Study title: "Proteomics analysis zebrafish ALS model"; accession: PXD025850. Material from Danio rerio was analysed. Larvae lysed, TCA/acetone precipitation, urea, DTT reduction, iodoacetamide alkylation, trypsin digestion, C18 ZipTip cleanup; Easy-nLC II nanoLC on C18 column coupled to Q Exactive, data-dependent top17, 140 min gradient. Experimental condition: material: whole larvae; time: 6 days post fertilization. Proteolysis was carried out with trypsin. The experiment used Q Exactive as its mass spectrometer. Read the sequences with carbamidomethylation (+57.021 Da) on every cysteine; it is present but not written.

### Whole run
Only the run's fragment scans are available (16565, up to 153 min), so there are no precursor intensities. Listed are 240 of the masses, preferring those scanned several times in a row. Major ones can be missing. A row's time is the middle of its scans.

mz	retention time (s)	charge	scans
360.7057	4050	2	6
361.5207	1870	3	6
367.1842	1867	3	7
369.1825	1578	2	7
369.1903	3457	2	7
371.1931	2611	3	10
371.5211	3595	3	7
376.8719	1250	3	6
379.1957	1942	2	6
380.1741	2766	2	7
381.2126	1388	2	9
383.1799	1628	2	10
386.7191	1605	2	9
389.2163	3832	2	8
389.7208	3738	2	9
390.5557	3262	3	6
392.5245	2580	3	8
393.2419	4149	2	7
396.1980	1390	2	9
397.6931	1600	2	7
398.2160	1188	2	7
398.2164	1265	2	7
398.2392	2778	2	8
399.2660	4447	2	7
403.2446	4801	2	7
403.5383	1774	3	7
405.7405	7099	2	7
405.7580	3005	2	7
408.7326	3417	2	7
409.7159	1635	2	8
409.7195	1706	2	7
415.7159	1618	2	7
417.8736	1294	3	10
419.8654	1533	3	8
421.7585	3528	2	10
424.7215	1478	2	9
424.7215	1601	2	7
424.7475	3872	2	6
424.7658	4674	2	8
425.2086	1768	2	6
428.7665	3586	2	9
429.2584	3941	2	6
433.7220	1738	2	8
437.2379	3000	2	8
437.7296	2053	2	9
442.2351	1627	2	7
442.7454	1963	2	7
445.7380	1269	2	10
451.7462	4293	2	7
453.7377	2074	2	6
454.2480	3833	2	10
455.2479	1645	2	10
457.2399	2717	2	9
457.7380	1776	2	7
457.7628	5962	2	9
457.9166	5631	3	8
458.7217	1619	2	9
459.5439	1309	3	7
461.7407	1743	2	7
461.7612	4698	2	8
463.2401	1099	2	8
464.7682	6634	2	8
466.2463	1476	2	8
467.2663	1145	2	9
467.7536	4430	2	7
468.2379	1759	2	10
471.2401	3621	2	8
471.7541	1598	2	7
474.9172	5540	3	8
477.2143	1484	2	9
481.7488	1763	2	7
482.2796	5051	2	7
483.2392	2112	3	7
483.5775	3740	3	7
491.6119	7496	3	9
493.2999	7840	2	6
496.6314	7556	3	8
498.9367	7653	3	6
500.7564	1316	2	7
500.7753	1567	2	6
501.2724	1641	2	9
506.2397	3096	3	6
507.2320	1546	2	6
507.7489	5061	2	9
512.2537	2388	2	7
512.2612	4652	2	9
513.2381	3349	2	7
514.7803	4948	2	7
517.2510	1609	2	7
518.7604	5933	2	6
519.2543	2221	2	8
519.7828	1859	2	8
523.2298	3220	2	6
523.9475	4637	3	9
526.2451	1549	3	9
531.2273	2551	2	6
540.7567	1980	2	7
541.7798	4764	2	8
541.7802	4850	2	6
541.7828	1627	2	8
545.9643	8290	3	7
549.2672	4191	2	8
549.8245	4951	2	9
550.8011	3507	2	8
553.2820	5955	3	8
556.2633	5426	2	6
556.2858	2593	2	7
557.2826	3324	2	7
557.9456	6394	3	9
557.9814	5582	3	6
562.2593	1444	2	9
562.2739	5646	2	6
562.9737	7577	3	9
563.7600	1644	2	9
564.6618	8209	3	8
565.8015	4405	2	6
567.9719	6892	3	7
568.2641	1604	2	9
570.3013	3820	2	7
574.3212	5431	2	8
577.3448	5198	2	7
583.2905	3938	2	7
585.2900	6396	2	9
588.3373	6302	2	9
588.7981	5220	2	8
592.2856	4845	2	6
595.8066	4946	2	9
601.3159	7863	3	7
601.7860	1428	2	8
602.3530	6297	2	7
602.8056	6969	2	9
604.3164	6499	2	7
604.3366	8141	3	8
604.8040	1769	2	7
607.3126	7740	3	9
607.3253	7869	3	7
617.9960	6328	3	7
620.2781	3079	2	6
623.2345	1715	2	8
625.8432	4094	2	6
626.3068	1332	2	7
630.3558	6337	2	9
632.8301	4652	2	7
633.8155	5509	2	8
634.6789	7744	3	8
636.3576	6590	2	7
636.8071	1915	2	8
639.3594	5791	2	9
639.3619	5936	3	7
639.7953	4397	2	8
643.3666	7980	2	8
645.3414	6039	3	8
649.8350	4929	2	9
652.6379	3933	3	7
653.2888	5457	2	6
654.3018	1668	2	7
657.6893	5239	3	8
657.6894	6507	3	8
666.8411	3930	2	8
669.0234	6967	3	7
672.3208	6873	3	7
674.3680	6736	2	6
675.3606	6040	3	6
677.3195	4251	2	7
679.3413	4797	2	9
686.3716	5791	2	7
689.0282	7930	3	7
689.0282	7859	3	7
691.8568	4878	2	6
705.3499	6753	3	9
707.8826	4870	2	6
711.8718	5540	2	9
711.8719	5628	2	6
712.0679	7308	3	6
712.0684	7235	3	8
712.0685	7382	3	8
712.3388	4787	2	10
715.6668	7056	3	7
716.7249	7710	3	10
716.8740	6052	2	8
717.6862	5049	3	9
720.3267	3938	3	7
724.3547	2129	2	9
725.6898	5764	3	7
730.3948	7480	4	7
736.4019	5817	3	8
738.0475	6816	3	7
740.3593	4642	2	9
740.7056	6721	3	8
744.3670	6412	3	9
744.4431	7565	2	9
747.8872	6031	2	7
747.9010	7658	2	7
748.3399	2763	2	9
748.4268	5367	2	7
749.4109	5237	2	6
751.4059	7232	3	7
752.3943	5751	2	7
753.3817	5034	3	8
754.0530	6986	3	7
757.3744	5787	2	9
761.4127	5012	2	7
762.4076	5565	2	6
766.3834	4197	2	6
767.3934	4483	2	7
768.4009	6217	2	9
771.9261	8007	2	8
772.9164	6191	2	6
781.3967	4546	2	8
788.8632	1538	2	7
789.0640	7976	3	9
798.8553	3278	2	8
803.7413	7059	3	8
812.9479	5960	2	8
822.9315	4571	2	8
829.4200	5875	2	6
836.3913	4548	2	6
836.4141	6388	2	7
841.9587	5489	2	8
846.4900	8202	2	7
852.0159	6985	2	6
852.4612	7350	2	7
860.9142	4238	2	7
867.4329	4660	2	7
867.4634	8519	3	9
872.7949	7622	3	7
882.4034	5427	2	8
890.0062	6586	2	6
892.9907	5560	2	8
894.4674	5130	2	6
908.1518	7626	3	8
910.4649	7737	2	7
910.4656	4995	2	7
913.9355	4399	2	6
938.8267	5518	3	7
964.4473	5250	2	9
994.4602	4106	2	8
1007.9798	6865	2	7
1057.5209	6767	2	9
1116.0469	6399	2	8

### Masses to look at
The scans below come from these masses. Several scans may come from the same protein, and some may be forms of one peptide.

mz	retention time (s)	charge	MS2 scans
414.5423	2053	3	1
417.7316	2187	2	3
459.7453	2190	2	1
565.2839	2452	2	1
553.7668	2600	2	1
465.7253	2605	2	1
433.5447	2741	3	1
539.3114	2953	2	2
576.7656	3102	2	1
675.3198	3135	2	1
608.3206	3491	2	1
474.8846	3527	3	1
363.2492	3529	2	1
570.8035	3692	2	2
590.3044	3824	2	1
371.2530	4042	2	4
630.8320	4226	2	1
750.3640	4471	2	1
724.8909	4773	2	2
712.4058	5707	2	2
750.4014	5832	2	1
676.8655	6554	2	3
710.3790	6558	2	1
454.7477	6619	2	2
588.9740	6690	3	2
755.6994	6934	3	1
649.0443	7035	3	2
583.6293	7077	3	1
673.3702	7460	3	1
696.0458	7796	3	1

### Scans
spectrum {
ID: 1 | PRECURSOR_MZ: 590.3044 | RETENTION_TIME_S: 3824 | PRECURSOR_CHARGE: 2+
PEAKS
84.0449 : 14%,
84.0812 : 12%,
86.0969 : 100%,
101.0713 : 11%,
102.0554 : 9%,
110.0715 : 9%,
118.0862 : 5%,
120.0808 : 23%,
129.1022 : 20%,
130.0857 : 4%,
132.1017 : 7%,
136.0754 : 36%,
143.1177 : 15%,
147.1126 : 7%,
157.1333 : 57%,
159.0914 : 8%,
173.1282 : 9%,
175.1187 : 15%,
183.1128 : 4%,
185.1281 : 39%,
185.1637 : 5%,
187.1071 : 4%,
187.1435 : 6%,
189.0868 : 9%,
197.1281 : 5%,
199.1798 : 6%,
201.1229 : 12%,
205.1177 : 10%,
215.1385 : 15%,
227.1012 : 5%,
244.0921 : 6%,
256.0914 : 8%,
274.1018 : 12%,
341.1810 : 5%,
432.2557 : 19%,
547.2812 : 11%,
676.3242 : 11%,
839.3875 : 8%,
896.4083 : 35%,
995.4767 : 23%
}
Likeliest peptide: AIVGYEDGSLR, 99%
From: Angio-associated migratory cell protein (aamp, Q6NW65)
Marked peaks: 86.0969 L/I immonium, 157.1333 a2+, 185.1281 b2+, 136.0754 Y immonium, 896.4083 y8+, 995.4767 y9+, 432.2557 y4+, 175.1187 y1+, 84.0449 E-H2O immonium, 201.1229 int. SL, 676.3242 y6+, 547.2812 y5+, 102.0554 E immonium, 173.1282 int. SL-CO, 839.3875 y7+, 183.1128 int. SL-H2O

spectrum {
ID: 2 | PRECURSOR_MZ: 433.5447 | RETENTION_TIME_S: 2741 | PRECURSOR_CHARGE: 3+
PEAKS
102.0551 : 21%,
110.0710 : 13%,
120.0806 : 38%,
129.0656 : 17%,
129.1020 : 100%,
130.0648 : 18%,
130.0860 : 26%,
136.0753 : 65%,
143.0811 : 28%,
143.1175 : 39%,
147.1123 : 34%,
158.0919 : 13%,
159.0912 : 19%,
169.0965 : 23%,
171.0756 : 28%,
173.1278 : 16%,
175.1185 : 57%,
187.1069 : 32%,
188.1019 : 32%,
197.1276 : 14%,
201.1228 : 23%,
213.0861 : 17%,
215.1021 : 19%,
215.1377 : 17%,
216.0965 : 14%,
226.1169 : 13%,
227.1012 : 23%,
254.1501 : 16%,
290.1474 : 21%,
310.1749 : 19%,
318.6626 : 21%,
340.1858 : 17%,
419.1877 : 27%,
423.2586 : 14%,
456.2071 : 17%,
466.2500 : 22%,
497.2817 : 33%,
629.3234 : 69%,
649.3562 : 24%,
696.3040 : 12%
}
Likeliest peptide: VDPDKDPIEDR, 99%
From: Laminin alpha 4 (lama4, Q2TJF5)
Marked peaks: 629.3234 y5+, 175.1185 y1+, 187.1069 a2+, 419.1877 y3+, 102.0551 E immonium, 290.1474 y2+, 215.1021 b2+, 340.1858 int. PIE, 456.2071 int. DPDK, 158.0919 y1-NH3+

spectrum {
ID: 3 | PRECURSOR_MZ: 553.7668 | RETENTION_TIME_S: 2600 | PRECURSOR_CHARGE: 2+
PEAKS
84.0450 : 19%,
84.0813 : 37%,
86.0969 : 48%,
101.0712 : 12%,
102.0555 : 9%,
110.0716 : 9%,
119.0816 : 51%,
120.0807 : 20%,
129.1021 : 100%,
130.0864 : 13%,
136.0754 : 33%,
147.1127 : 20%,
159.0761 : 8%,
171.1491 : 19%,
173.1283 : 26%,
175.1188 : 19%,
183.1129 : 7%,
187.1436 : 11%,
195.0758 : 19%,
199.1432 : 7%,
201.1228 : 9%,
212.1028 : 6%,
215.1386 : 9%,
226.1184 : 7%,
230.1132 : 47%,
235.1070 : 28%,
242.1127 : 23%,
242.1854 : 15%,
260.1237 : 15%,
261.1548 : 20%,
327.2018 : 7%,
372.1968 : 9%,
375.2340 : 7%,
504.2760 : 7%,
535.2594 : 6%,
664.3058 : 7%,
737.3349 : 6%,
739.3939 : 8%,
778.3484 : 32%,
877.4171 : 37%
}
Likeliest peptide: TQVNCESLR, 99%
From: Apolipoprotein B-100 (apoba, A0A8N7T7N7)
Marked peaks: 86.0969 L/I immonium, 230.1132 b2+, 877.4171 y7+, 778.3484 y6+, 175.1188 y1+, 84.0450 E-H2O immonium, 101.0712 Q immonium, 102.0555 E immonium, 664.3058 y5+, 375.2340 y3+, 504.2760 y4+, 212.1028 b2-H2O+

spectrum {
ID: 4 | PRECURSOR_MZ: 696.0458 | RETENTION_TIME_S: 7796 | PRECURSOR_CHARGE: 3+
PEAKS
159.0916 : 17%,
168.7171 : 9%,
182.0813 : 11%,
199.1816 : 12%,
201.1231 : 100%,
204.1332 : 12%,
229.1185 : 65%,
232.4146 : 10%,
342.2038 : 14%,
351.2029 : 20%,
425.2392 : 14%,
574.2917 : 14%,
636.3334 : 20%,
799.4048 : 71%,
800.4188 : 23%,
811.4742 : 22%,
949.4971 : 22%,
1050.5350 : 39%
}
Likeliest peptide: EVDAIVYALSLLPQSSPQR, 60%
From: Apolipoprotein B-100 (apoba, A0A8N7T7N7), if the peptide is right
Marked peaks: 201.1231 a2+, 799.4048 y7+, 229.1185 b2+, 574.2917 y5+

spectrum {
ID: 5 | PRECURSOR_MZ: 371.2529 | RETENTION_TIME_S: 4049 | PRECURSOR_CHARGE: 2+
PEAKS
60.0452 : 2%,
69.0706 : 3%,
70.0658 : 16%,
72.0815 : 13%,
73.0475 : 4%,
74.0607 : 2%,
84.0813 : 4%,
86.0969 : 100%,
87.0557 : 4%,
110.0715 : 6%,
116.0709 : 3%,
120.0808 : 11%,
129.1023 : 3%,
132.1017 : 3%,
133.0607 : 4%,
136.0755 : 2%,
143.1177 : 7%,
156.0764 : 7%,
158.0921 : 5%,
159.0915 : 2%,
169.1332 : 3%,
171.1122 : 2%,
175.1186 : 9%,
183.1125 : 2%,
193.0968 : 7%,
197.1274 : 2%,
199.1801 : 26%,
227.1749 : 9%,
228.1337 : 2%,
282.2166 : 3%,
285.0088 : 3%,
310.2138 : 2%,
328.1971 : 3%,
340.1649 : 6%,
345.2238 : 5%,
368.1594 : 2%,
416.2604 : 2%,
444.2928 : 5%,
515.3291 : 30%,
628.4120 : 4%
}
Likeliest peptide: LLAVGLR, 85%
From: Carboxypeptidase (si:ch211-122f10.4, F1QYP6)
Marked peaks: 86.0969 L/I immonium, 515.3291 y5+, 199.1801 a2+, 72.0815 V immonium, 175.1186 y1+, 227.1749 b2+, 143.1177 int. AV-CO, 444.2928 y4+, 158.0921 y1-NH3+, 345.2238 y3+, 628.4120 y6+, 328.1971 y3-NH3+, 228.1337 int. AVG, 171.1122 int. AV

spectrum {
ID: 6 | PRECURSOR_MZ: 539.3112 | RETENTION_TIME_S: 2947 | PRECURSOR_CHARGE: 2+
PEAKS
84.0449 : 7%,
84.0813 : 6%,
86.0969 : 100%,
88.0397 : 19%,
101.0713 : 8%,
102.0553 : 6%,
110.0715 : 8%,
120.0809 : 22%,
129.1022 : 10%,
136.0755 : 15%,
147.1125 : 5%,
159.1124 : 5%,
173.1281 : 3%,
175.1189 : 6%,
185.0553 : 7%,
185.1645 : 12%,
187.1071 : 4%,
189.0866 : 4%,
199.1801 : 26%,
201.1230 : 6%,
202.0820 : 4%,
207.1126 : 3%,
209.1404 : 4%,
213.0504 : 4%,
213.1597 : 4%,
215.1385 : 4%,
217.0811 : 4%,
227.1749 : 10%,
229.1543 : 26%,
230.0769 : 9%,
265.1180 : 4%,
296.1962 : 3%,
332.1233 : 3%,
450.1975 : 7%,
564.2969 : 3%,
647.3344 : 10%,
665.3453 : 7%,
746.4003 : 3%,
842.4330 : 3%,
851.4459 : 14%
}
Likeliest peptide: ILSVTSTQTK, 90%
From: Apolipoprotein B-100 (apoba, A0A8N7T7N7)
Marked peaks: 86.0969 L/I immonium, 199.1801 a2+, 851.4459 y8+, 227.1749 b2+, 129.1022 y1-H2O+, 647.3344 y6-H2O+, 101.0713 Q immonium, 84.0449 Q-NH3 immonium, 665.3453 y6+, 84.0813 K-NH3 immonium, 201.1230 int. LS, 147.1125 y1+, 159.1124 int. SV-CO, 189.0866 int. TS, 187.1071 int. SV, 296.1962 b3-H2O+, 746.4003 y7-H2O+, 173.1281 int. LS-CO, 564.2969 y5+

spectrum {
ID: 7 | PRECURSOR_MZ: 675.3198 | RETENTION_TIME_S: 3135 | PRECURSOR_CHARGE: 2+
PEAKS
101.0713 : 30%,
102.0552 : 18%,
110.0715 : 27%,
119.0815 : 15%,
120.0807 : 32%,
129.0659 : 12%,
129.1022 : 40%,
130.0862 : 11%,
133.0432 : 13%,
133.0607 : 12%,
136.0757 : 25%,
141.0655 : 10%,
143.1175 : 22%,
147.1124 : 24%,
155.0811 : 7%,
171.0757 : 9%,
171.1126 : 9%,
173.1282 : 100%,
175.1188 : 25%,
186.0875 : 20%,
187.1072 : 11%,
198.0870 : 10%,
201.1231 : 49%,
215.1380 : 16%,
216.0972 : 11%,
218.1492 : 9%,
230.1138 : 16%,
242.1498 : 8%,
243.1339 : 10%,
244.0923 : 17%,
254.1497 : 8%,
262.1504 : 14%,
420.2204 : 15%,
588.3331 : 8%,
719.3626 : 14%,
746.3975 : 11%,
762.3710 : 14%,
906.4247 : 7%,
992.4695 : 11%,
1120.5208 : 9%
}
Likeliest peptide: SLDQCSAELQAK, 99%
From: carbonyl reductase (NADPH) (cbr1l, A0A8N7UZW2)
Marked peaks: 173.1282 a2+, 201.1231 b2+, 129.1022 y1-H2O+, 101.0713 Q immonium, 147.1124 y1+, 102.0552 E immonium, 133.0432 C(cam) immonium, 130.0862 y1-NH3+, 746.3975 y7+, 218.1492 y2+, 588.3331 y5+, 906.4247 y8+

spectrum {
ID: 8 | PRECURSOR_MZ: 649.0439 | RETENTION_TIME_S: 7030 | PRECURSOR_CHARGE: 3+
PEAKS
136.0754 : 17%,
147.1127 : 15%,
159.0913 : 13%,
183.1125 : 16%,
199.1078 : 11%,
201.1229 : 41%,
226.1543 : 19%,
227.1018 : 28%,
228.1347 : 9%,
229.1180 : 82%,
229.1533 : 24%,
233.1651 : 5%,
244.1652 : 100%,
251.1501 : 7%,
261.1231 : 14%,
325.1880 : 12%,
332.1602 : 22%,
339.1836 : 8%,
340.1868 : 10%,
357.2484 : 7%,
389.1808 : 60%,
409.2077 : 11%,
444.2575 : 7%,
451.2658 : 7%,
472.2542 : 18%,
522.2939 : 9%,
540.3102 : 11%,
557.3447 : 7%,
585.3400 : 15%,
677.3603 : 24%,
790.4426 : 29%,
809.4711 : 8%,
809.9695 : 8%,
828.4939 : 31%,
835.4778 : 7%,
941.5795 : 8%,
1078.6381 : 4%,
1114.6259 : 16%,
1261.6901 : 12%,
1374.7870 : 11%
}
Likeliest peptide: IDVPEISLHLPAGVFIPK, 90%
From: Apolipoprotein B-100 (apoba, A0A8N7T7N7)
Marked peaks: 244.1652 y2+, 229.1180 b2+, 201.1229 a2+, 828.4939 y8+, 227.1018 int. PE, 677.3603 int. PEISLH, 226.1543 y2-H2O+, 472.2542 int. PAGVF, 147.1127 y1+, 585.3400 int. PAGVFI, 325.1880 int. PAGV, 199.1078 int. PE-CO, 340.1868 int. PEI, 228.1347 int. AGV, 809.9695 y15++ 13C, 941.5795 y9+, 809.4711 y15++, 251.1501 int. LH, 451.2658 int. ISLH, 357.2484 y3+, 1078.6381 y10+

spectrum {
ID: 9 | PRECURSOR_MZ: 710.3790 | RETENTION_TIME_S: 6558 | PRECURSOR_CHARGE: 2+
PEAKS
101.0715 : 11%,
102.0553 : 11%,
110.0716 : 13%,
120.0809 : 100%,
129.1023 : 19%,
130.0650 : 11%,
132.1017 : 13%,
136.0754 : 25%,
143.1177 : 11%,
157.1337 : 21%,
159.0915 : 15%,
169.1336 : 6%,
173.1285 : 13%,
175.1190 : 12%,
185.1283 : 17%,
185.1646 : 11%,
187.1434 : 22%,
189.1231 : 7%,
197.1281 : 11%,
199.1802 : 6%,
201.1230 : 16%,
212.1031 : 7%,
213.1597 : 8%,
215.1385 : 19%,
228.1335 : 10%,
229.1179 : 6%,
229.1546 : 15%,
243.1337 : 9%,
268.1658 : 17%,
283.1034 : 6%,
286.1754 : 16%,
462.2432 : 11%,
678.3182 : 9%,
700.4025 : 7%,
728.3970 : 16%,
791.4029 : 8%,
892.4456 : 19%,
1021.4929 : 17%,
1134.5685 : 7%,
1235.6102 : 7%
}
Likeliest peptide: ALTLETLTDWTR, 99%
From: Serpin B6 (serpinb1l3, Q7T309)
Marked peaks: 157.1337 a2+, 892.4456 y7+, 1021.4929 y8+, 268.1658 b3-H2O+, 185.1283 b2+, 286.1754 b3+, 159.0915 W immonium, 175.1190 y1+, 102.0553 E immonium, 462.2432 y3+, 678.3182 y5+, 791.4029 y6+, 1134.5685 y9+, 1235.6102 y10+

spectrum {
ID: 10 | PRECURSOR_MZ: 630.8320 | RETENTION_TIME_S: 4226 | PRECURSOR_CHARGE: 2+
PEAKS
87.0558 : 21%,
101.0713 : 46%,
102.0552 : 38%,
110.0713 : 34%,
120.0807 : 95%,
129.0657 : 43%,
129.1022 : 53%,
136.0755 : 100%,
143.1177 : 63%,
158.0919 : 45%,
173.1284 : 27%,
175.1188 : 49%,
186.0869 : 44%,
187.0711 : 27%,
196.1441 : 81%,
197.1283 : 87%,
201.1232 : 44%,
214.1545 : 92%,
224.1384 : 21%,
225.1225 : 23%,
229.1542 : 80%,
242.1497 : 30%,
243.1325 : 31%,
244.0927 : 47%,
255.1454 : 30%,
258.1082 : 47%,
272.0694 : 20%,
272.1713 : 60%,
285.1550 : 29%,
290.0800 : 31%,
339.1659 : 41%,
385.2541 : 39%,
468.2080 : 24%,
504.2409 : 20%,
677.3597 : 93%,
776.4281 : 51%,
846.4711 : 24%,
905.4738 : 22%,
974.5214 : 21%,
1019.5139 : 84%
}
Likeliest peptide: QINEVYEIPR, 99%
From: Apolipoprotein B-100 (apoba, A0A8N7T7N7)
Marked peaks: 136.0755 Y immonium, 677.3597 y5+, 214.1545 a2+, 1019.5139 y8+, 272.1713 y2+, 776.4281 y6+, 175.1188 y1+, 244.0927 int. NE, 101.0713 a1+, 158.0919 y1-NH3+, 339.1659 b3-NH3+, 385.2541 y3+, 102.0552 E immonium, 243.1325 int. EI, 242.1497 b2+, 255.1454 y2-NH3+, 468.2080 b4-NH3+, 225.1225 b2-NH3+, 905.4738 y7+, 224.1384 b2-H2O+, 87.0558 N immonium

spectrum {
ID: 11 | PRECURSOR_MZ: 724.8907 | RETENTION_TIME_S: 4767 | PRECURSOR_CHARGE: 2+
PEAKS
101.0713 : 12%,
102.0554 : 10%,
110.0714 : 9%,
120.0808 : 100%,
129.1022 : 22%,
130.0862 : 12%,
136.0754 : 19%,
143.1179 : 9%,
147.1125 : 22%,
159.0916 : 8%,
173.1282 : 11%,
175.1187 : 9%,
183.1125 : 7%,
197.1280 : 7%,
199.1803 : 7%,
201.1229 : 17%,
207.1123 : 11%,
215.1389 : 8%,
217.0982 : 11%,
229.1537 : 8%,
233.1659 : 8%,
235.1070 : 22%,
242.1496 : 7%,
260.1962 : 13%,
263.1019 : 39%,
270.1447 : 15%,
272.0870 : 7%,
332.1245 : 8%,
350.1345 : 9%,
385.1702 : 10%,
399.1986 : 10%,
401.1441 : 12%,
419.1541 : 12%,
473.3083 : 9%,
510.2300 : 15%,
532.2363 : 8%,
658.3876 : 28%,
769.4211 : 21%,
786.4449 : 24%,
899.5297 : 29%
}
Likeliest peptide: FDSSLIQGQNVIK, 99%
From: Apolipoprotein B-100 (apoba, A0A8N7T7N7)
Marked peaks: 120.0808 F immonium, 263.1019 b2+, 899.5297 y8+, 658.3876 y6+, 786.4449 y7+, 235.1070 a2+, 147.1125 y1+, 129.1022 y1-H2O+, 769.4211 y7-NH3+, 201.1229 int. SL, 260.1962 y2+, 130.0862 y1-NH3+, 101.0713 Q immonium, 419.1541 b4-H2O+, 173.1282 int. SL-CO, 399.1986 int. GQNV, 350.1345 b3+, 473.3083 y4+, 332.1245 b3-H2O+, 532.2363 b5-H2O+, 242.1496 int. IQ, 183.1125 int. SL-H2O

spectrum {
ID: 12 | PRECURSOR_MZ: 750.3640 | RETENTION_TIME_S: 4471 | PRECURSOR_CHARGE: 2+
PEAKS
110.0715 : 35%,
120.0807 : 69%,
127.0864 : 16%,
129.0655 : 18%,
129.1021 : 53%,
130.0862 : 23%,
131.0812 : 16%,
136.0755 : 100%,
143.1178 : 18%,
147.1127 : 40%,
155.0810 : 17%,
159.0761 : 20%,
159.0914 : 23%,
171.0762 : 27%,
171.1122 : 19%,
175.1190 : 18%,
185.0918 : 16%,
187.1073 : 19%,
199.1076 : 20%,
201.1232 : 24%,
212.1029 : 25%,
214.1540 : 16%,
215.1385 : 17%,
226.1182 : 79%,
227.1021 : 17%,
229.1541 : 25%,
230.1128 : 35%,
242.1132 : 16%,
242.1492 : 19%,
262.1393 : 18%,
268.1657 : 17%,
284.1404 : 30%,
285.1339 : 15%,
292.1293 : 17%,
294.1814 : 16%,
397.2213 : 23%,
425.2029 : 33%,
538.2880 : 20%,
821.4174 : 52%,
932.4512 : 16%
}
Likeliest peptide: ASTQYQPWIYDK, 99%
From: Carboxypeptidase (si:ch211-122f10.4, F1QYP6)
Marked peaks: 136.0755 Y immonium, 129.1021 y1-H2O+, 821.4174 y6+, 147.1127 y1+, 425.2029 y3+, 130.0862 y1-NH3+, 159.0914 W immonium, 397.2213 int. PWI, 159.0761 b2+, 538.2880 y4+, 262.1393 y2+, 932.4512 y7-NH3+, 242.1132 b3-H2O+, 131.0812 a2+

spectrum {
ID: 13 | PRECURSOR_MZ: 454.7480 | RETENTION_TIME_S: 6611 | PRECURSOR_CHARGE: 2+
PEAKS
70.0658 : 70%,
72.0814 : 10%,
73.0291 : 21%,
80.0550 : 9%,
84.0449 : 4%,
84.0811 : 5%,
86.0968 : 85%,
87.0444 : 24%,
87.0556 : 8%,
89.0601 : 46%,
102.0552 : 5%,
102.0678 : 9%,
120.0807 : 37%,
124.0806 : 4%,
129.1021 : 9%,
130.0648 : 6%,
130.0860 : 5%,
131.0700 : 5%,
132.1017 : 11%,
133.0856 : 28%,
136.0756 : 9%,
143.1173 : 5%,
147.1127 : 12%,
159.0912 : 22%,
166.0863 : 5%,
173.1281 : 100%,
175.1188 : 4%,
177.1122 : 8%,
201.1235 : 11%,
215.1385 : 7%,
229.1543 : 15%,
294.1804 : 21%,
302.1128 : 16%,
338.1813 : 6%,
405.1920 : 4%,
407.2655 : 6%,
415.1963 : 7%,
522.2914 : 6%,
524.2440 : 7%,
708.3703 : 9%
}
Likeliest peptide: SLWDIFK, 98%
From: Apolipoprotein B-100 (apoba, A0A8N7T7N7)
Marked peaks: 173.1281 a2+, 86.0968 L/I immonium, 120.0807 F immonium, 159.0912 W immonium, 294.1804 y2+, 302.1128 int. WD, 147.1127 y1+, 201.1235 b2+, 708.3703 y5+, 129.1021 y1-H2O+, 415.1963 int. LWD, 407.2655 y3+, 522.2914 y4+, 84.0811 K-NH3 immonium, 130.0860 y1-NH3+

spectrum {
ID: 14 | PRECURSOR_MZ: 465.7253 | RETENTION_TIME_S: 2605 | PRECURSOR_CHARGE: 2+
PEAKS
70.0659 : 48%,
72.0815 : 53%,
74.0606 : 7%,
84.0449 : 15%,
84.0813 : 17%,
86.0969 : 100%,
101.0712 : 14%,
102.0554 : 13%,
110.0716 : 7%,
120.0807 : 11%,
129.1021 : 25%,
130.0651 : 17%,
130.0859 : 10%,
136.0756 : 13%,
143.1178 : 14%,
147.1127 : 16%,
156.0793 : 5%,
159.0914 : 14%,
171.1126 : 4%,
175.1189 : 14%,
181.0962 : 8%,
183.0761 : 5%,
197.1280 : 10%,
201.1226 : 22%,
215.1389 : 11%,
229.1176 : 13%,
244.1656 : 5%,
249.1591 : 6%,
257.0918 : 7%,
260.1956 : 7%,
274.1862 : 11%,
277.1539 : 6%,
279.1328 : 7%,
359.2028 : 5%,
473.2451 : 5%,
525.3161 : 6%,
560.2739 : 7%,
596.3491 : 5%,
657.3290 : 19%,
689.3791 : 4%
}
Likeliest peptide: WSPSNPSR, 99%
From: Apolipoprotein B-100 (apoba, A0A8N7T7N7)
Marked peaks: 70.0659 P immonium, 657.3290 y6+, 159.0914 W immonium, 175.1189 y1+, 560.2739 y5+, 473.2451 y4+, 359.2028 y3+

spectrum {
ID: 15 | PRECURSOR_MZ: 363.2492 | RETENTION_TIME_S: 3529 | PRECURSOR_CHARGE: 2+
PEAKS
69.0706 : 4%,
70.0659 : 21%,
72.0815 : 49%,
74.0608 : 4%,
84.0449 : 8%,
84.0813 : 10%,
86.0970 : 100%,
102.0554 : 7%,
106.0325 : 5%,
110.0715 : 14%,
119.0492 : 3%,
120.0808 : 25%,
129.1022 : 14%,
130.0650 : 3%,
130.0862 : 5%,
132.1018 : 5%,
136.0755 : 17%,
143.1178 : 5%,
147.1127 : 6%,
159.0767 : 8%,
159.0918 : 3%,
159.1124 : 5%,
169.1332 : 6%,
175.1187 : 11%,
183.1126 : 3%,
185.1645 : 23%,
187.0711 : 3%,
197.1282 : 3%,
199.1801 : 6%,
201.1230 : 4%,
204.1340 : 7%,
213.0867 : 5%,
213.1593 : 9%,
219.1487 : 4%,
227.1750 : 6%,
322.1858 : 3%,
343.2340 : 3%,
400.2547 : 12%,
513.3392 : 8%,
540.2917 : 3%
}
Likeliest peptide: IVLGPVK, 65%
From: Protein XRP2 (rp2, F1QC45), if the peptide is right
Marked peaks: 86.0970 L/I immonium, 72.0815 V immonium, 185.1645 a2+, 70.0659 P immonium, 129.1022 y1-H2O+, 400.2547 y4+, 84.0813 K-NH3 immonium, 213.1593 b2+, 513.3392 y5+, 147.1127 y1+, 169.1332 int. PV-CO, 130.0862 y1-NH3+, 197.1282 int. PV, 343.2340 y3+

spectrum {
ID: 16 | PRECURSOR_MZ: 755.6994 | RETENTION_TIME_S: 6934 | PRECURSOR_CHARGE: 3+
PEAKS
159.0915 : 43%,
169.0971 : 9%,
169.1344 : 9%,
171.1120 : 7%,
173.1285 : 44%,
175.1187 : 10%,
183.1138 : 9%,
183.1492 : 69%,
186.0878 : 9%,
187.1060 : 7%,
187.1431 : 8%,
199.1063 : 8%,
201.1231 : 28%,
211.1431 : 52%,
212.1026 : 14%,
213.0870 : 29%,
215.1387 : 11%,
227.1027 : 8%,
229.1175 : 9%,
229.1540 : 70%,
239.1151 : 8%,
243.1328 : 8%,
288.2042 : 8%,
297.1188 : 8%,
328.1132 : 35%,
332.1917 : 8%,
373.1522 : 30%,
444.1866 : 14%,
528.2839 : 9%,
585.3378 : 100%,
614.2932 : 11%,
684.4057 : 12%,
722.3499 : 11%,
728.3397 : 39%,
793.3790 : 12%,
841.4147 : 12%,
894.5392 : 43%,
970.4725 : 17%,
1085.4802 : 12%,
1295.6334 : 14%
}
Likeliest peptide: HTFDLNLEPIYEAFNENAK, 99%
From: Apolipoprotein B-100 (apoba, A0A8N7T7N7)
Marked peaks: 728.3397 b6+, 201.1231 y2-NH3+, 970.4725 b8+, 1295.6334 y11+, 793.3790 y7+, 1085.4802 y9+, 841.4147 b7+, 722.3499 y6+, 614.2932 b5+, 332.1917 y3+, 239.1151 b2+

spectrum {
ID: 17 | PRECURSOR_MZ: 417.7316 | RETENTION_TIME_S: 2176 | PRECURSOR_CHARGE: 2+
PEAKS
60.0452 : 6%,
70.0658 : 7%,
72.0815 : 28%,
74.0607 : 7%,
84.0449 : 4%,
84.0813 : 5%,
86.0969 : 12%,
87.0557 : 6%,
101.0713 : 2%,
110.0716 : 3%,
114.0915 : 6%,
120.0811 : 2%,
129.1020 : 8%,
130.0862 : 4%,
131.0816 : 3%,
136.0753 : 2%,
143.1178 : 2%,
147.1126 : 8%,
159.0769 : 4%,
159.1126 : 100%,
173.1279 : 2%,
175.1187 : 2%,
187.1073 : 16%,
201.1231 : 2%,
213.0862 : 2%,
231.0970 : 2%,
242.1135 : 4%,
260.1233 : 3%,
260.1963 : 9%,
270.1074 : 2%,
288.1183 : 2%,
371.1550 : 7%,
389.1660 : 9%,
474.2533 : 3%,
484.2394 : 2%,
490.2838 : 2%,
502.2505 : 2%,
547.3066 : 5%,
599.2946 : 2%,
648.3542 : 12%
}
Likeliest peptide: SVTSEAIK, 95%
From: Glutathione S-transferase kappa (gstk1, Q6DGU9)
Marked peaks: 159.1126 a2+, 72.0815 V immonium, 187.1073 b2+, 86.0969 L/I immonium, 648.3542 y6+, 389.1660 int. TSEA, 260.1963 y2+, 129.1020 y1-H2O+, 147.1126 y1+, 74.0607 T immonium, 60.0452 a1+, 84.0813 K-NH3 immonium, 547.3066 y5+, 130.0862 y1-NH3+, 84.0449 E-H2O immonium, 173.1279 int. VT-CO, 270.1074 int. SEA-H2O, 288.1183 int. SEA, 201.1231 int. VT

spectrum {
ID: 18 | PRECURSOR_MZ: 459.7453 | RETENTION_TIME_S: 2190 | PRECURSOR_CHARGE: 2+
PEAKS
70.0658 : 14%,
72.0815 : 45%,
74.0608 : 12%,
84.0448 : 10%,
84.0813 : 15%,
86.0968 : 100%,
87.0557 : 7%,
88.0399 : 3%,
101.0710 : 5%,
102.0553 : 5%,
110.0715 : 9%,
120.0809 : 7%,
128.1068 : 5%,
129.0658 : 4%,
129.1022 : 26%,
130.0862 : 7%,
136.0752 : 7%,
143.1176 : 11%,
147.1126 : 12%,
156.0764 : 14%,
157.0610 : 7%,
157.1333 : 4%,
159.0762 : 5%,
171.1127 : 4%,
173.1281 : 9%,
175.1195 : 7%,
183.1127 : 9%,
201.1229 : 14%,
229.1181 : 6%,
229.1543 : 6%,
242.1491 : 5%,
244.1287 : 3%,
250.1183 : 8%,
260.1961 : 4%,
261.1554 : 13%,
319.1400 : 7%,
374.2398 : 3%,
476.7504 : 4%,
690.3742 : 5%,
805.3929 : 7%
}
Likeliest peptide: LDGSATINK, 90%
From: Apolipoprotein B-100 (apoba, A0A8N7T7N7)
Marked peaks: 86.0968 L/I immonium, 129.1022 y1-H2O+, 84.0813 K-NH3 immonium, 201.1229 a2+, 261.1554 y2+, 147.1126 y1+, 74.0608 T immonium, 87.0557 N immonium, 130.0862 y1-NH3+, 229.1181 b2+, 690.3742 y7+, 88.0399 D immonium, 244.1287 y2-NH3+, 374.2398 y3+

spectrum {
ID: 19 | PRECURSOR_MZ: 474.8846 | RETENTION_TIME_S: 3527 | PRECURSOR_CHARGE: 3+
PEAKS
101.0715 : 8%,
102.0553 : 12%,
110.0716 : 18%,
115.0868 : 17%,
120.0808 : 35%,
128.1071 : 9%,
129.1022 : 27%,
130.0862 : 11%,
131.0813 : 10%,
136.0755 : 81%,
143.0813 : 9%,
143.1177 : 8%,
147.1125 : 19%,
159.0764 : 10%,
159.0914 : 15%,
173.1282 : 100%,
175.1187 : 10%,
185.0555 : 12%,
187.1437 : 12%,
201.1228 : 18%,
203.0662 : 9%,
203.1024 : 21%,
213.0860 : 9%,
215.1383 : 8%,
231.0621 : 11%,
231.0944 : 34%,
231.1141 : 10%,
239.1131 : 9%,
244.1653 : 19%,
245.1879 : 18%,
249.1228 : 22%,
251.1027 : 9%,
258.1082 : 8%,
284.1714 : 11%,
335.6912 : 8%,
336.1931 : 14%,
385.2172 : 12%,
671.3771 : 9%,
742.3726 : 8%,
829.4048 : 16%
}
Likeliest peptide: SIDDYSDEITHK, 99%
From: Apolipoprotein B-100 (apoba, A0A8N7T7N7)
Marked peaks: 173.1282 a2+, 136.0755 Y immonium, 129.1022 y1-H2O+, 147.1125 y1+, 110.0716 H immonium, 201.1228 b2+, 829.4048 y7+, 102.0553 E immonium, 185.0555 int. SD-H2O, 187.1437 int. IT-CO, 385.2172 y3+, 284.1714 y2+, 130.0862 y1-NH3+, 231.0621 int. DD, 251.1027 int. YS, 203.0662 int. SD, 239.1131 int. TH, 215.1383 int. IT, 742.3726 y6+

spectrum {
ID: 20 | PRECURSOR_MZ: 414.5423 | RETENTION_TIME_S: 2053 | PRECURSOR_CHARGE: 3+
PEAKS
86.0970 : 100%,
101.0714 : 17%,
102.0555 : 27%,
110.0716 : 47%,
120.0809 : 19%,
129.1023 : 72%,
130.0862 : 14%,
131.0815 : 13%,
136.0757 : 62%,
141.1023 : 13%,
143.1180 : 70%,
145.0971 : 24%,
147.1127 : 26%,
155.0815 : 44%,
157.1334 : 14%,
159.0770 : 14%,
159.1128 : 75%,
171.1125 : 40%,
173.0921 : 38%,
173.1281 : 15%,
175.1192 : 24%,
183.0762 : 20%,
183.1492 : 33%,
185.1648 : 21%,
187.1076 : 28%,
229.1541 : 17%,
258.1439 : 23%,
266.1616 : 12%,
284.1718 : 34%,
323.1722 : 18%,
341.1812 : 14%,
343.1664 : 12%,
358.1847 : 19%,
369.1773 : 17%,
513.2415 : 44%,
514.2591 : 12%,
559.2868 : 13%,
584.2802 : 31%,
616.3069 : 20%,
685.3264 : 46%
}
Likeliest peptide: EASVAVTAGGDHK, 90%
From: Angio-associated migratory cell protein (aamp, Q6NW65)
Marked peaks: 129.1023 y1-H2O+, 110.0716 H immonium, 685.3264 y7+, 513.2415 y5+, 173.0921 a2+, 284.1718 y2+, 584.2802 y6+, 102.0555 a1+, 147.1127 y1+, 258.1439 int. ASV, 183.0762 b2-H2O+, 369.1773 b4-H2O+, 130.0862 y1-NH3+, 343.1664 y7++, 266.1616 y2-H2O+

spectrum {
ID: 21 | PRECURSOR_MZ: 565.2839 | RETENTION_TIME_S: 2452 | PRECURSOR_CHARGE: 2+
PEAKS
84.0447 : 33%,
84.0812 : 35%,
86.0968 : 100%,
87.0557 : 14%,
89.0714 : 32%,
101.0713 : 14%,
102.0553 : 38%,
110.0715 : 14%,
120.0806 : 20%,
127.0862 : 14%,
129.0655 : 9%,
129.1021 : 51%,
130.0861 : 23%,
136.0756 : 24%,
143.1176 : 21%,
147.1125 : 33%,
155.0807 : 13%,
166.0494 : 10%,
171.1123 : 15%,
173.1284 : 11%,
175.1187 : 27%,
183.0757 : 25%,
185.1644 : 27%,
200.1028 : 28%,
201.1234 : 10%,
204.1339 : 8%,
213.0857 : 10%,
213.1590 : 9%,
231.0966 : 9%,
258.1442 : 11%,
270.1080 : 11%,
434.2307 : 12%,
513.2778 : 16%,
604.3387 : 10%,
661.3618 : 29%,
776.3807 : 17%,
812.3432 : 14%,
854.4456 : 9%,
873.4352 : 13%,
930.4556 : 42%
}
Likeliest peptide: AQGPDGGLTASR, 99%
From: Nicotinate phosphoribosyltransferase (naprt, Q6P3H4)
Marked peaks: 86.0968 L/I immonium, 930.4556 y10+, 84.0447 Q-NH3 immonium, 661.3618 y7+, 200.1028 b2+, 175.1187 y1+, 183.0757 b2-NH3+, 776.3807 y8+, 101.0713 Q immonium, 873.4352 y9+, 434.2307 y4+, 270.1080 int. GPD, 604.3387 y6+

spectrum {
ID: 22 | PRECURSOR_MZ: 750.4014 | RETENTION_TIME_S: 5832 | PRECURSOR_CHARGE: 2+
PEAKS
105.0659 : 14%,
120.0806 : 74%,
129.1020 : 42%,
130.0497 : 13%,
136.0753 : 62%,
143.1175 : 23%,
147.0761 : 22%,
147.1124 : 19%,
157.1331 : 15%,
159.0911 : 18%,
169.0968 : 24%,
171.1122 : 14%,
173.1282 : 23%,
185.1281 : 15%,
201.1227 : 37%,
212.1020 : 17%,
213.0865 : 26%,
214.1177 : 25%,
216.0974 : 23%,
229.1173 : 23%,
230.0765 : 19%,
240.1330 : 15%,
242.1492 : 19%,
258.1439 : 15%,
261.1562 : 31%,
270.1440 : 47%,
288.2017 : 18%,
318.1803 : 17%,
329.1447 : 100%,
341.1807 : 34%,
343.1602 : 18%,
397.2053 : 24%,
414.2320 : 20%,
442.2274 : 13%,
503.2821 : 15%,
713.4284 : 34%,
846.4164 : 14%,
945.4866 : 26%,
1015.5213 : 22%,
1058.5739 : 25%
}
Likeliest peptide: VNDIIVDLDLENK, 99%
From: Apolipoprotein B-100 (apoba, A0A8N7T7N7)
Marked peaks: 329.1447 b3+, 129.1020 y1-H2O+, 261.1562 y2+, 945.4866 y8+, 1058.5739 y9+, 214.1177 b2+, 414.2320 a4+, 147.1124 y1+, 343.1602 int. NDI, 503.2821 y4+, 846.4164 y7+, 442.2274 b4+

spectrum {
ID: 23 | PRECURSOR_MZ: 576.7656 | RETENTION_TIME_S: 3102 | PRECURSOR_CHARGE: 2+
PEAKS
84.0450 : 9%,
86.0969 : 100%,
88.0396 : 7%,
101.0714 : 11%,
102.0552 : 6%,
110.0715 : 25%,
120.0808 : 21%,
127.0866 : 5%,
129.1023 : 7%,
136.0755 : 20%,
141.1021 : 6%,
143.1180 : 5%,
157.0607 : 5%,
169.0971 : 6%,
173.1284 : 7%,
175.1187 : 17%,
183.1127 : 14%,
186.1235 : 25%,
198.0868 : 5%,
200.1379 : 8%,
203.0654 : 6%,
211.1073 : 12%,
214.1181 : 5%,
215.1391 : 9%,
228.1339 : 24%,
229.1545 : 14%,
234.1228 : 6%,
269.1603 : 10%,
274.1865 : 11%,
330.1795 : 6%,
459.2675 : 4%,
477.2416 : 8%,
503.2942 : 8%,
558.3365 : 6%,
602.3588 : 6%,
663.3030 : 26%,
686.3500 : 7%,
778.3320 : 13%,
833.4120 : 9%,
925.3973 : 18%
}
Likeliest peptide: LNFDGETNSR, 99%
From: Apolipoprotein B-100 (apoba, A0A8N7T7N7)
Marked peaks: 86.0969 L/I immonium, 663.3030 y6+, 228.1339 b2+, 120.0808 F immonium, 925.3973 y8+, 175.1187 y1+, 778.3320 y7+, 211.1073 b2-NH3+, 84.0450 E-H2O immonium, 200.1379 a2+, 477.2416 y4+, 88.0396 D immonium, 102.0552 E immonium

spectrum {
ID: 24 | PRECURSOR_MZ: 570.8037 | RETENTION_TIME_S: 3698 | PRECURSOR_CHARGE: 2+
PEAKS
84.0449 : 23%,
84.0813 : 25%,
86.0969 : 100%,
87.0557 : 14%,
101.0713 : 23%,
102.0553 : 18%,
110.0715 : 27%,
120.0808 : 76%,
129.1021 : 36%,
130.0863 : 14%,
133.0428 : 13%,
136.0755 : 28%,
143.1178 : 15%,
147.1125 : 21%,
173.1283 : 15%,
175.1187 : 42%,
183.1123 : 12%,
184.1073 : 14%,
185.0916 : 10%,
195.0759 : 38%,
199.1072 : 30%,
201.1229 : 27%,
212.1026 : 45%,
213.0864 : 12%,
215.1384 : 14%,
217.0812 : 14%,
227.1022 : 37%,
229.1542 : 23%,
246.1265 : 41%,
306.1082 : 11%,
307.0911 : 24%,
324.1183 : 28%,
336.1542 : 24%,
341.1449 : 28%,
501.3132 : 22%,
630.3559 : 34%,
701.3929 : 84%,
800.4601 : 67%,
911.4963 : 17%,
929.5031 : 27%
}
Likeliest peptide: NPEVAENVLR, 99%
From: Apolipoprotein B-100 (apoba, A0A8N7T7N7)
Marked peaks: 86.0969 L/I immonium, 701.3929 y6+, 800.4601 y7+, 212.1026 b2+, 175.1187 y1+, 195.0759 b2-NH3+, 227.1022 int. PE, 630.3559 y5+, 199.1072 int. PE-CO, 341.1449 b3+, 324.1183 b3-NH3+, 929.5031 y8+, 84.0449 E-H2O immonium, 501.3132 y4+, 102.0553 E immonium, 911.4963 y8-H2O+, 184.1073 a2+, 87.0557 a1+

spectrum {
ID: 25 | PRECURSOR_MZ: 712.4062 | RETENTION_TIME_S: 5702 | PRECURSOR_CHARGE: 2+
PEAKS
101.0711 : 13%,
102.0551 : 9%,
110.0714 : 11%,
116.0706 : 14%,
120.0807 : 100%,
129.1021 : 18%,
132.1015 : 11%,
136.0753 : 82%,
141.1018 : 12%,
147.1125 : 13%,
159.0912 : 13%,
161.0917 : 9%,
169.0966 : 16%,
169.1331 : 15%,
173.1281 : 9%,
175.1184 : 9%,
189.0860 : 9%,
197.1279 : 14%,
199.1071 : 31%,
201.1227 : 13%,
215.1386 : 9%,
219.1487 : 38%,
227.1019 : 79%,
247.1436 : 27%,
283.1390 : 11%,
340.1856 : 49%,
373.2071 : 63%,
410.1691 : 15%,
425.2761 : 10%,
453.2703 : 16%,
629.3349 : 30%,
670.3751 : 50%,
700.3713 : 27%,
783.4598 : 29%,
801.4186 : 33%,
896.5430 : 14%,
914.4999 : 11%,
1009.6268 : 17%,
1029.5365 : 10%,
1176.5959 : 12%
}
Likeliest peptide: STPELILPSLPEK, 99%
From: Apolipoprotein B-100 (apoba, A0A8N7T7N7)
Marked peaks: 373.2071 y3+, 670.3751 y6+, 340.1856 int. PEL, 783.4598 y7+, 129.1021 y1-H2O+, 1009.6268 y9+, 453.2703 int. PELI, 896.5430 y8+, 147.1125 y1+, 102.0551 E immonium, 161.0917 a2+, 189.0860 b2+
Likely co-fragmented peptide: VFFDLTAGGSPVGR, 2+, precursor 711.87. Ions: 175.1184 y1+, 247.1436 b2+, 629.3349 y7+, 700.3713 y8+, 801.4186 y9+, 914.4999 y10+, 1029.5365 y11+, 1176.5959 y12+

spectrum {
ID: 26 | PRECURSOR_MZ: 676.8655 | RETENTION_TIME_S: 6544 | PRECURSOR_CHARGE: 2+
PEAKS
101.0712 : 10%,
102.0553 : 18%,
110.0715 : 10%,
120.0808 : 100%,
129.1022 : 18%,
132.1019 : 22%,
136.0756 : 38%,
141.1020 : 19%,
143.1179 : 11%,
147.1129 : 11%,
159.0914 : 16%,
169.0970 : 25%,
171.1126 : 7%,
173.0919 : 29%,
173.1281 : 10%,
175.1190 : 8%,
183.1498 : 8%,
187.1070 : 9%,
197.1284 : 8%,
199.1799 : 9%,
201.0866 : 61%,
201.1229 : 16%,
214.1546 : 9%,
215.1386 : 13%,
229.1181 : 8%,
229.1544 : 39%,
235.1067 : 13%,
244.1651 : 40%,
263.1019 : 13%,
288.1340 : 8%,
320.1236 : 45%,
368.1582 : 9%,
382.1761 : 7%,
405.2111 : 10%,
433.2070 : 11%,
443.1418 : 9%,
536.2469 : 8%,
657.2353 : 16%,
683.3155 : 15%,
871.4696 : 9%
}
Likeliest peptide: AELPAFGYFIPK, 90%
From: Apolipoprotein B-100 (apoba, A0A8N7T7N7)
Marked peaks: 120.0808 F immonium, 201.0866 b2+, 244.1651 y2+, 136.0756 Y immonium, 173.0919 a2+, 102.0553 E immonium, 129.1022 y1-H2O+, 683.3155 int. PAFGYF, 147.1129 y1+, 871.4696 y7+, 368.1582 int. FGY, 536.2469 int. PAFGY

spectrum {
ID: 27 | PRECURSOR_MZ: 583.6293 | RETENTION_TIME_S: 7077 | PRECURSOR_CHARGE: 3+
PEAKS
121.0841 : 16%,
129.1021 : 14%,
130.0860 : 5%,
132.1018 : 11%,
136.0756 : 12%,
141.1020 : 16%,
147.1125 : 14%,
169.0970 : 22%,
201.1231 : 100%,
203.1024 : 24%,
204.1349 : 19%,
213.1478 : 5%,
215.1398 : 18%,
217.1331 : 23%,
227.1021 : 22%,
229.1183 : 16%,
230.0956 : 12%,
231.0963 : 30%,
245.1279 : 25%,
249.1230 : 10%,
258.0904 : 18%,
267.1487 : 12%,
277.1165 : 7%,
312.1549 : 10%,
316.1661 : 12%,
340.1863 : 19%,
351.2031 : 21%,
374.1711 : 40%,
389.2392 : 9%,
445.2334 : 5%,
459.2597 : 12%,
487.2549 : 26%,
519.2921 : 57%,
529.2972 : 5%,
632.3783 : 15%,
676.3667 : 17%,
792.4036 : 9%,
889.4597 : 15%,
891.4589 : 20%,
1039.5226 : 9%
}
Likeliest peptide: FPEIPFEPCLPAFGK, 99%
From: Apolipoprotein B-100 (apoba, A0A8N7T7N7)
Marked peaks: 519.2921 y5+, 374.1711 b3+, 487.2549 b4+, 245.1279 b2+, 217.1331 a2+, 351.2031 y3+, 204.1349 y2+, 340.1863 int. PEI, 889.4597 y8+, 632.3783 y6+, 147.1125 y1+, 129.1021 y1-H2O+, 316.1661 int. PAF, 459.2597 a4+, 792.4036 y7+, 130.0860 y1-NH3+, 445.2334 y8++

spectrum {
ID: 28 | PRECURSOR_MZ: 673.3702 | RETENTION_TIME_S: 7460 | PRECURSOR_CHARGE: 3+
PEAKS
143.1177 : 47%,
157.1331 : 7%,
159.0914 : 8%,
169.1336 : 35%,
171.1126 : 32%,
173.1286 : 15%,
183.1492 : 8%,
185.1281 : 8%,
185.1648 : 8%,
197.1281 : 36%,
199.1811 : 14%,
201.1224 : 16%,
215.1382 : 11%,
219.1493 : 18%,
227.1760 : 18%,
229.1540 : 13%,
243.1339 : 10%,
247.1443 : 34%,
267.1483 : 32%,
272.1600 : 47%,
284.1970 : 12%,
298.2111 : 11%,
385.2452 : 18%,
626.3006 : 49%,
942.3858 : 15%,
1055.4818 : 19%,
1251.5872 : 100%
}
Likeliest peptide: GIISALLVPVLEEEHNER, 90%
From: Apolipoprotein B-100 (apoba, A0A8N7T7N7)
Marked peaks: 1251.5872 y10+, 626.3006 y10++, 143.1177 a2+, 272.1600 int. ISA, 197.1281 int. VP, 169.1336 int. VP-CO, 171.1126 b2+, 1055.4818 y8+, 227.1760 int. II, 385.2452 int. IISA, 201.1224 int. IS, 173.1286 int. IS-CO, 942.3858 y7+, 199.1811 int. II-CO, 284.1970 b3+, 215.1382 int. LE-CO, 298.2111 int. ALL, 243.1339 int. LE, 185.1281 int. AL, 157.1331 int. AL-CO

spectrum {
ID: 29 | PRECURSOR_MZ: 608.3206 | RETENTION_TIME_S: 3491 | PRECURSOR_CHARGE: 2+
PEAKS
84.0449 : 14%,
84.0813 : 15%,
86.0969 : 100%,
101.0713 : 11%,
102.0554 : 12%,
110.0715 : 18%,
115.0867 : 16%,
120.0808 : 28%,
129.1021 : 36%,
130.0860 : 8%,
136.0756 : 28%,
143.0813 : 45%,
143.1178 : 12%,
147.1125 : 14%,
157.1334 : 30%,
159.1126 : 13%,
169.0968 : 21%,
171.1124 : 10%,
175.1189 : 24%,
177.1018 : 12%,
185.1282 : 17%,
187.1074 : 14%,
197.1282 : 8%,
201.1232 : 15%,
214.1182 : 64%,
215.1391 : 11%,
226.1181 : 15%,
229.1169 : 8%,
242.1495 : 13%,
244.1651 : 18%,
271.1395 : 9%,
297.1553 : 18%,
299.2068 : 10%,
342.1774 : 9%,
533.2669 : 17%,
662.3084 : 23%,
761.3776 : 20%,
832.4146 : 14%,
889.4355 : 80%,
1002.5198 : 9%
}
Likeliest peptide: AAAIGAVEAASER, 99%
From: Pyrroline-5-carboxylate reductase 3 (pycr3, Q5SPD7)
Marked peaks: 86.0969 L/I immonium, 889.4355 y9+, 214.1182 b3+, 143.0813 b2+, 157.1334 int. AI-CO, 175.1189 y1+, 662.3084 y6+, 761.3776 y7+, 533.2669 y5+, 185.1282 int. AI, 115.0867 a2+, 201.1232 int. VE-CO, 832.4146 y8+, 84.0449 E-H2O immonium, 242.1495 int. AIG, 143.1178 int. IG-CO, 102.0554 E immonium, 171.1124 int. IG, 1002.5198 y10+, 229.1169 int. VE

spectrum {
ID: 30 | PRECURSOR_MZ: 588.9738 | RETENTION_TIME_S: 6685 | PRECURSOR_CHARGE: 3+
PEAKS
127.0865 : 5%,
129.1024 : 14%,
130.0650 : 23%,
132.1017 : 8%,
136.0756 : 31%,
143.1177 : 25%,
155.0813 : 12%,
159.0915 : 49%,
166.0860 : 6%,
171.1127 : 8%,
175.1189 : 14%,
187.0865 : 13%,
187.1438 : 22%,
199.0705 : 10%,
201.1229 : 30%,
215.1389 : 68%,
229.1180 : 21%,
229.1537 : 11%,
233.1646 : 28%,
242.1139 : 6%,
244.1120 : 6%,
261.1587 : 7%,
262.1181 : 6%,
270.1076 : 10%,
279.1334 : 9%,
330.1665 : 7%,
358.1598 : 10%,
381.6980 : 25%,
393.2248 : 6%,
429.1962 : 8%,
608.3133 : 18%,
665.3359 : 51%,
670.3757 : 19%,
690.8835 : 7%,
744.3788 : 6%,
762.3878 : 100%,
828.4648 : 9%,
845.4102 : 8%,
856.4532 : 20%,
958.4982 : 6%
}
Likeliest peptide: KLDLEAWFPGSQAFR, 99%
From: Serine--tRNA ligase, cytoplasmic (sars1, Q6DRC0)
Marked peaks: 762.3878 y7+, 665.3359 y6+, 159.0915 W immonium, 201.1229 int. LD-CO, 381.6980 y7++, 229.1180 int. LD, 856.4532 b7+, 670.3757 b6+, 608.3133 y5+, 175.1189 y1+, 155.0813 int. PG, 358.1598 int. DLE, 828.4648 a7+, 429.1962 int. DLEA, 744.3788 y7-H2O+, 393.2248 y3+, 242.1139 int. PGS, 127.0865 int. PG-CO

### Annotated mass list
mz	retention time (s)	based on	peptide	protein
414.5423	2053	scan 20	EASVAVTAGGDHK	aamp
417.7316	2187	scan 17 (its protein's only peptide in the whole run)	SVTSEAIK	gstk1 (rests on one peptide)
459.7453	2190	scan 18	LDGSATINK	apoba
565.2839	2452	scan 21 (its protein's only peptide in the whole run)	AQGPDGGLTASR	naprt (rests on one peptide)
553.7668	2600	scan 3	TQVNCESLR	apoba
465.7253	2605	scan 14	WSPSNPSR	apoba
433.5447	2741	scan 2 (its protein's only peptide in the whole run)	VDPDKDPIEDR	lama4 (rests on one peptide)
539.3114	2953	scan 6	ILSVTSTQTK	apoba
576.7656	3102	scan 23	LNFDGETNSR	apoba
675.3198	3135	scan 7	SLDQCSAELQAK	cbr1l
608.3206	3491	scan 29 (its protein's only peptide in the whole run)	AAAIGAVEAASER	pycr3 (rests on one peptide)
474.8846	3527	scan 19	SIDDYSDEITHK	apoba
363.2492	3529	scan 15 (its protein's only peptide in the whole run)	IVLGPVK (uncertain)	rp2, if the peptide is right (rests on one peptide)
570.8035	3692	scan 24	NPEVAENVLR	apoba
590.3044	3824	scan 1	AIVGYEDGSLR	aamp
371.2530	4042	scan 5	LLAVGLR	si:ch211-122f10.4
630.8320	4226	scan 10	QINEVYEIPR	apoba
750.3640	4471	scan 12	ASTQYQPWIYDK	si:ch211-122f10.4
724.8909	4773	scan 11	FDSSLIQGQNVIK	apoba
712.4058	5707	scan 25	STPELILPSLPEK	apoba
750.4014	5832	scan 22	VNDIIVDLDLENK	apoba
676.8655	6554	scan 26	AELPAFGYFIPK	apoba
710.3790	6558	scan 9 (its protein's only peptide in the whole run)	ALTLETLTDWTR	serpinb1l3 (rests on one peptide)
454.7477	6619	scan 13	SLWDIFK	apoba
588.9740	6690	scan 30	KLDLEAWFPGSQAFR	sars1
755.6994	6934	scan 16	HTFDLNLEPIYEAFNENAK	apoba
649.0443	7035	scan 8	IDVPEISLHLPAGVFIPK	apoba
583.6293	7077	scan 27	FPEIPFEPCLPAFGK	apoba
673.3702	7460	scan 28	GIISALLVPVLEEEHNER	apoba
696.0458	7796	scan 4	EVDAIVYALSLLPQSSPQR (uncertain)	apoba, if the peptide is right

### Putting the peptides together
- Scans 1 and 20: 2 peptides of Angio-associated migratory cell protein (aamp, Q6NW65). These scans cover residues 221-231 and 397-409 of its 420 residues.
- Scans 3, 6, 8, 10, 11, 13, 14, 16, 18, 19, 22, 23, 24, 25, 26, 27 and 28: 17 peptides of Apolipoprotein B-100 (apoba, A0A8N7T7N7). These scans cover residues 150-167, 555-564, 919-928, 1231-1243, 1489-1501, 1851-1859, 2072-2084, 2403-2412, 2673-2687, 2861-2868, 2872-2883, 2897-2906, 3124-3142, 3204-3215, 3321-3329, 3627-3633 and 3833-3850 of its 4416 residues. Scan 4 may belong here too.
- Scans 5 and 12: 2 peptides of Carboxypeptidase (si:ch211-122f10.4, F1QYP6). These scans cover residues 367-373 and 401-412 of its 457 residues.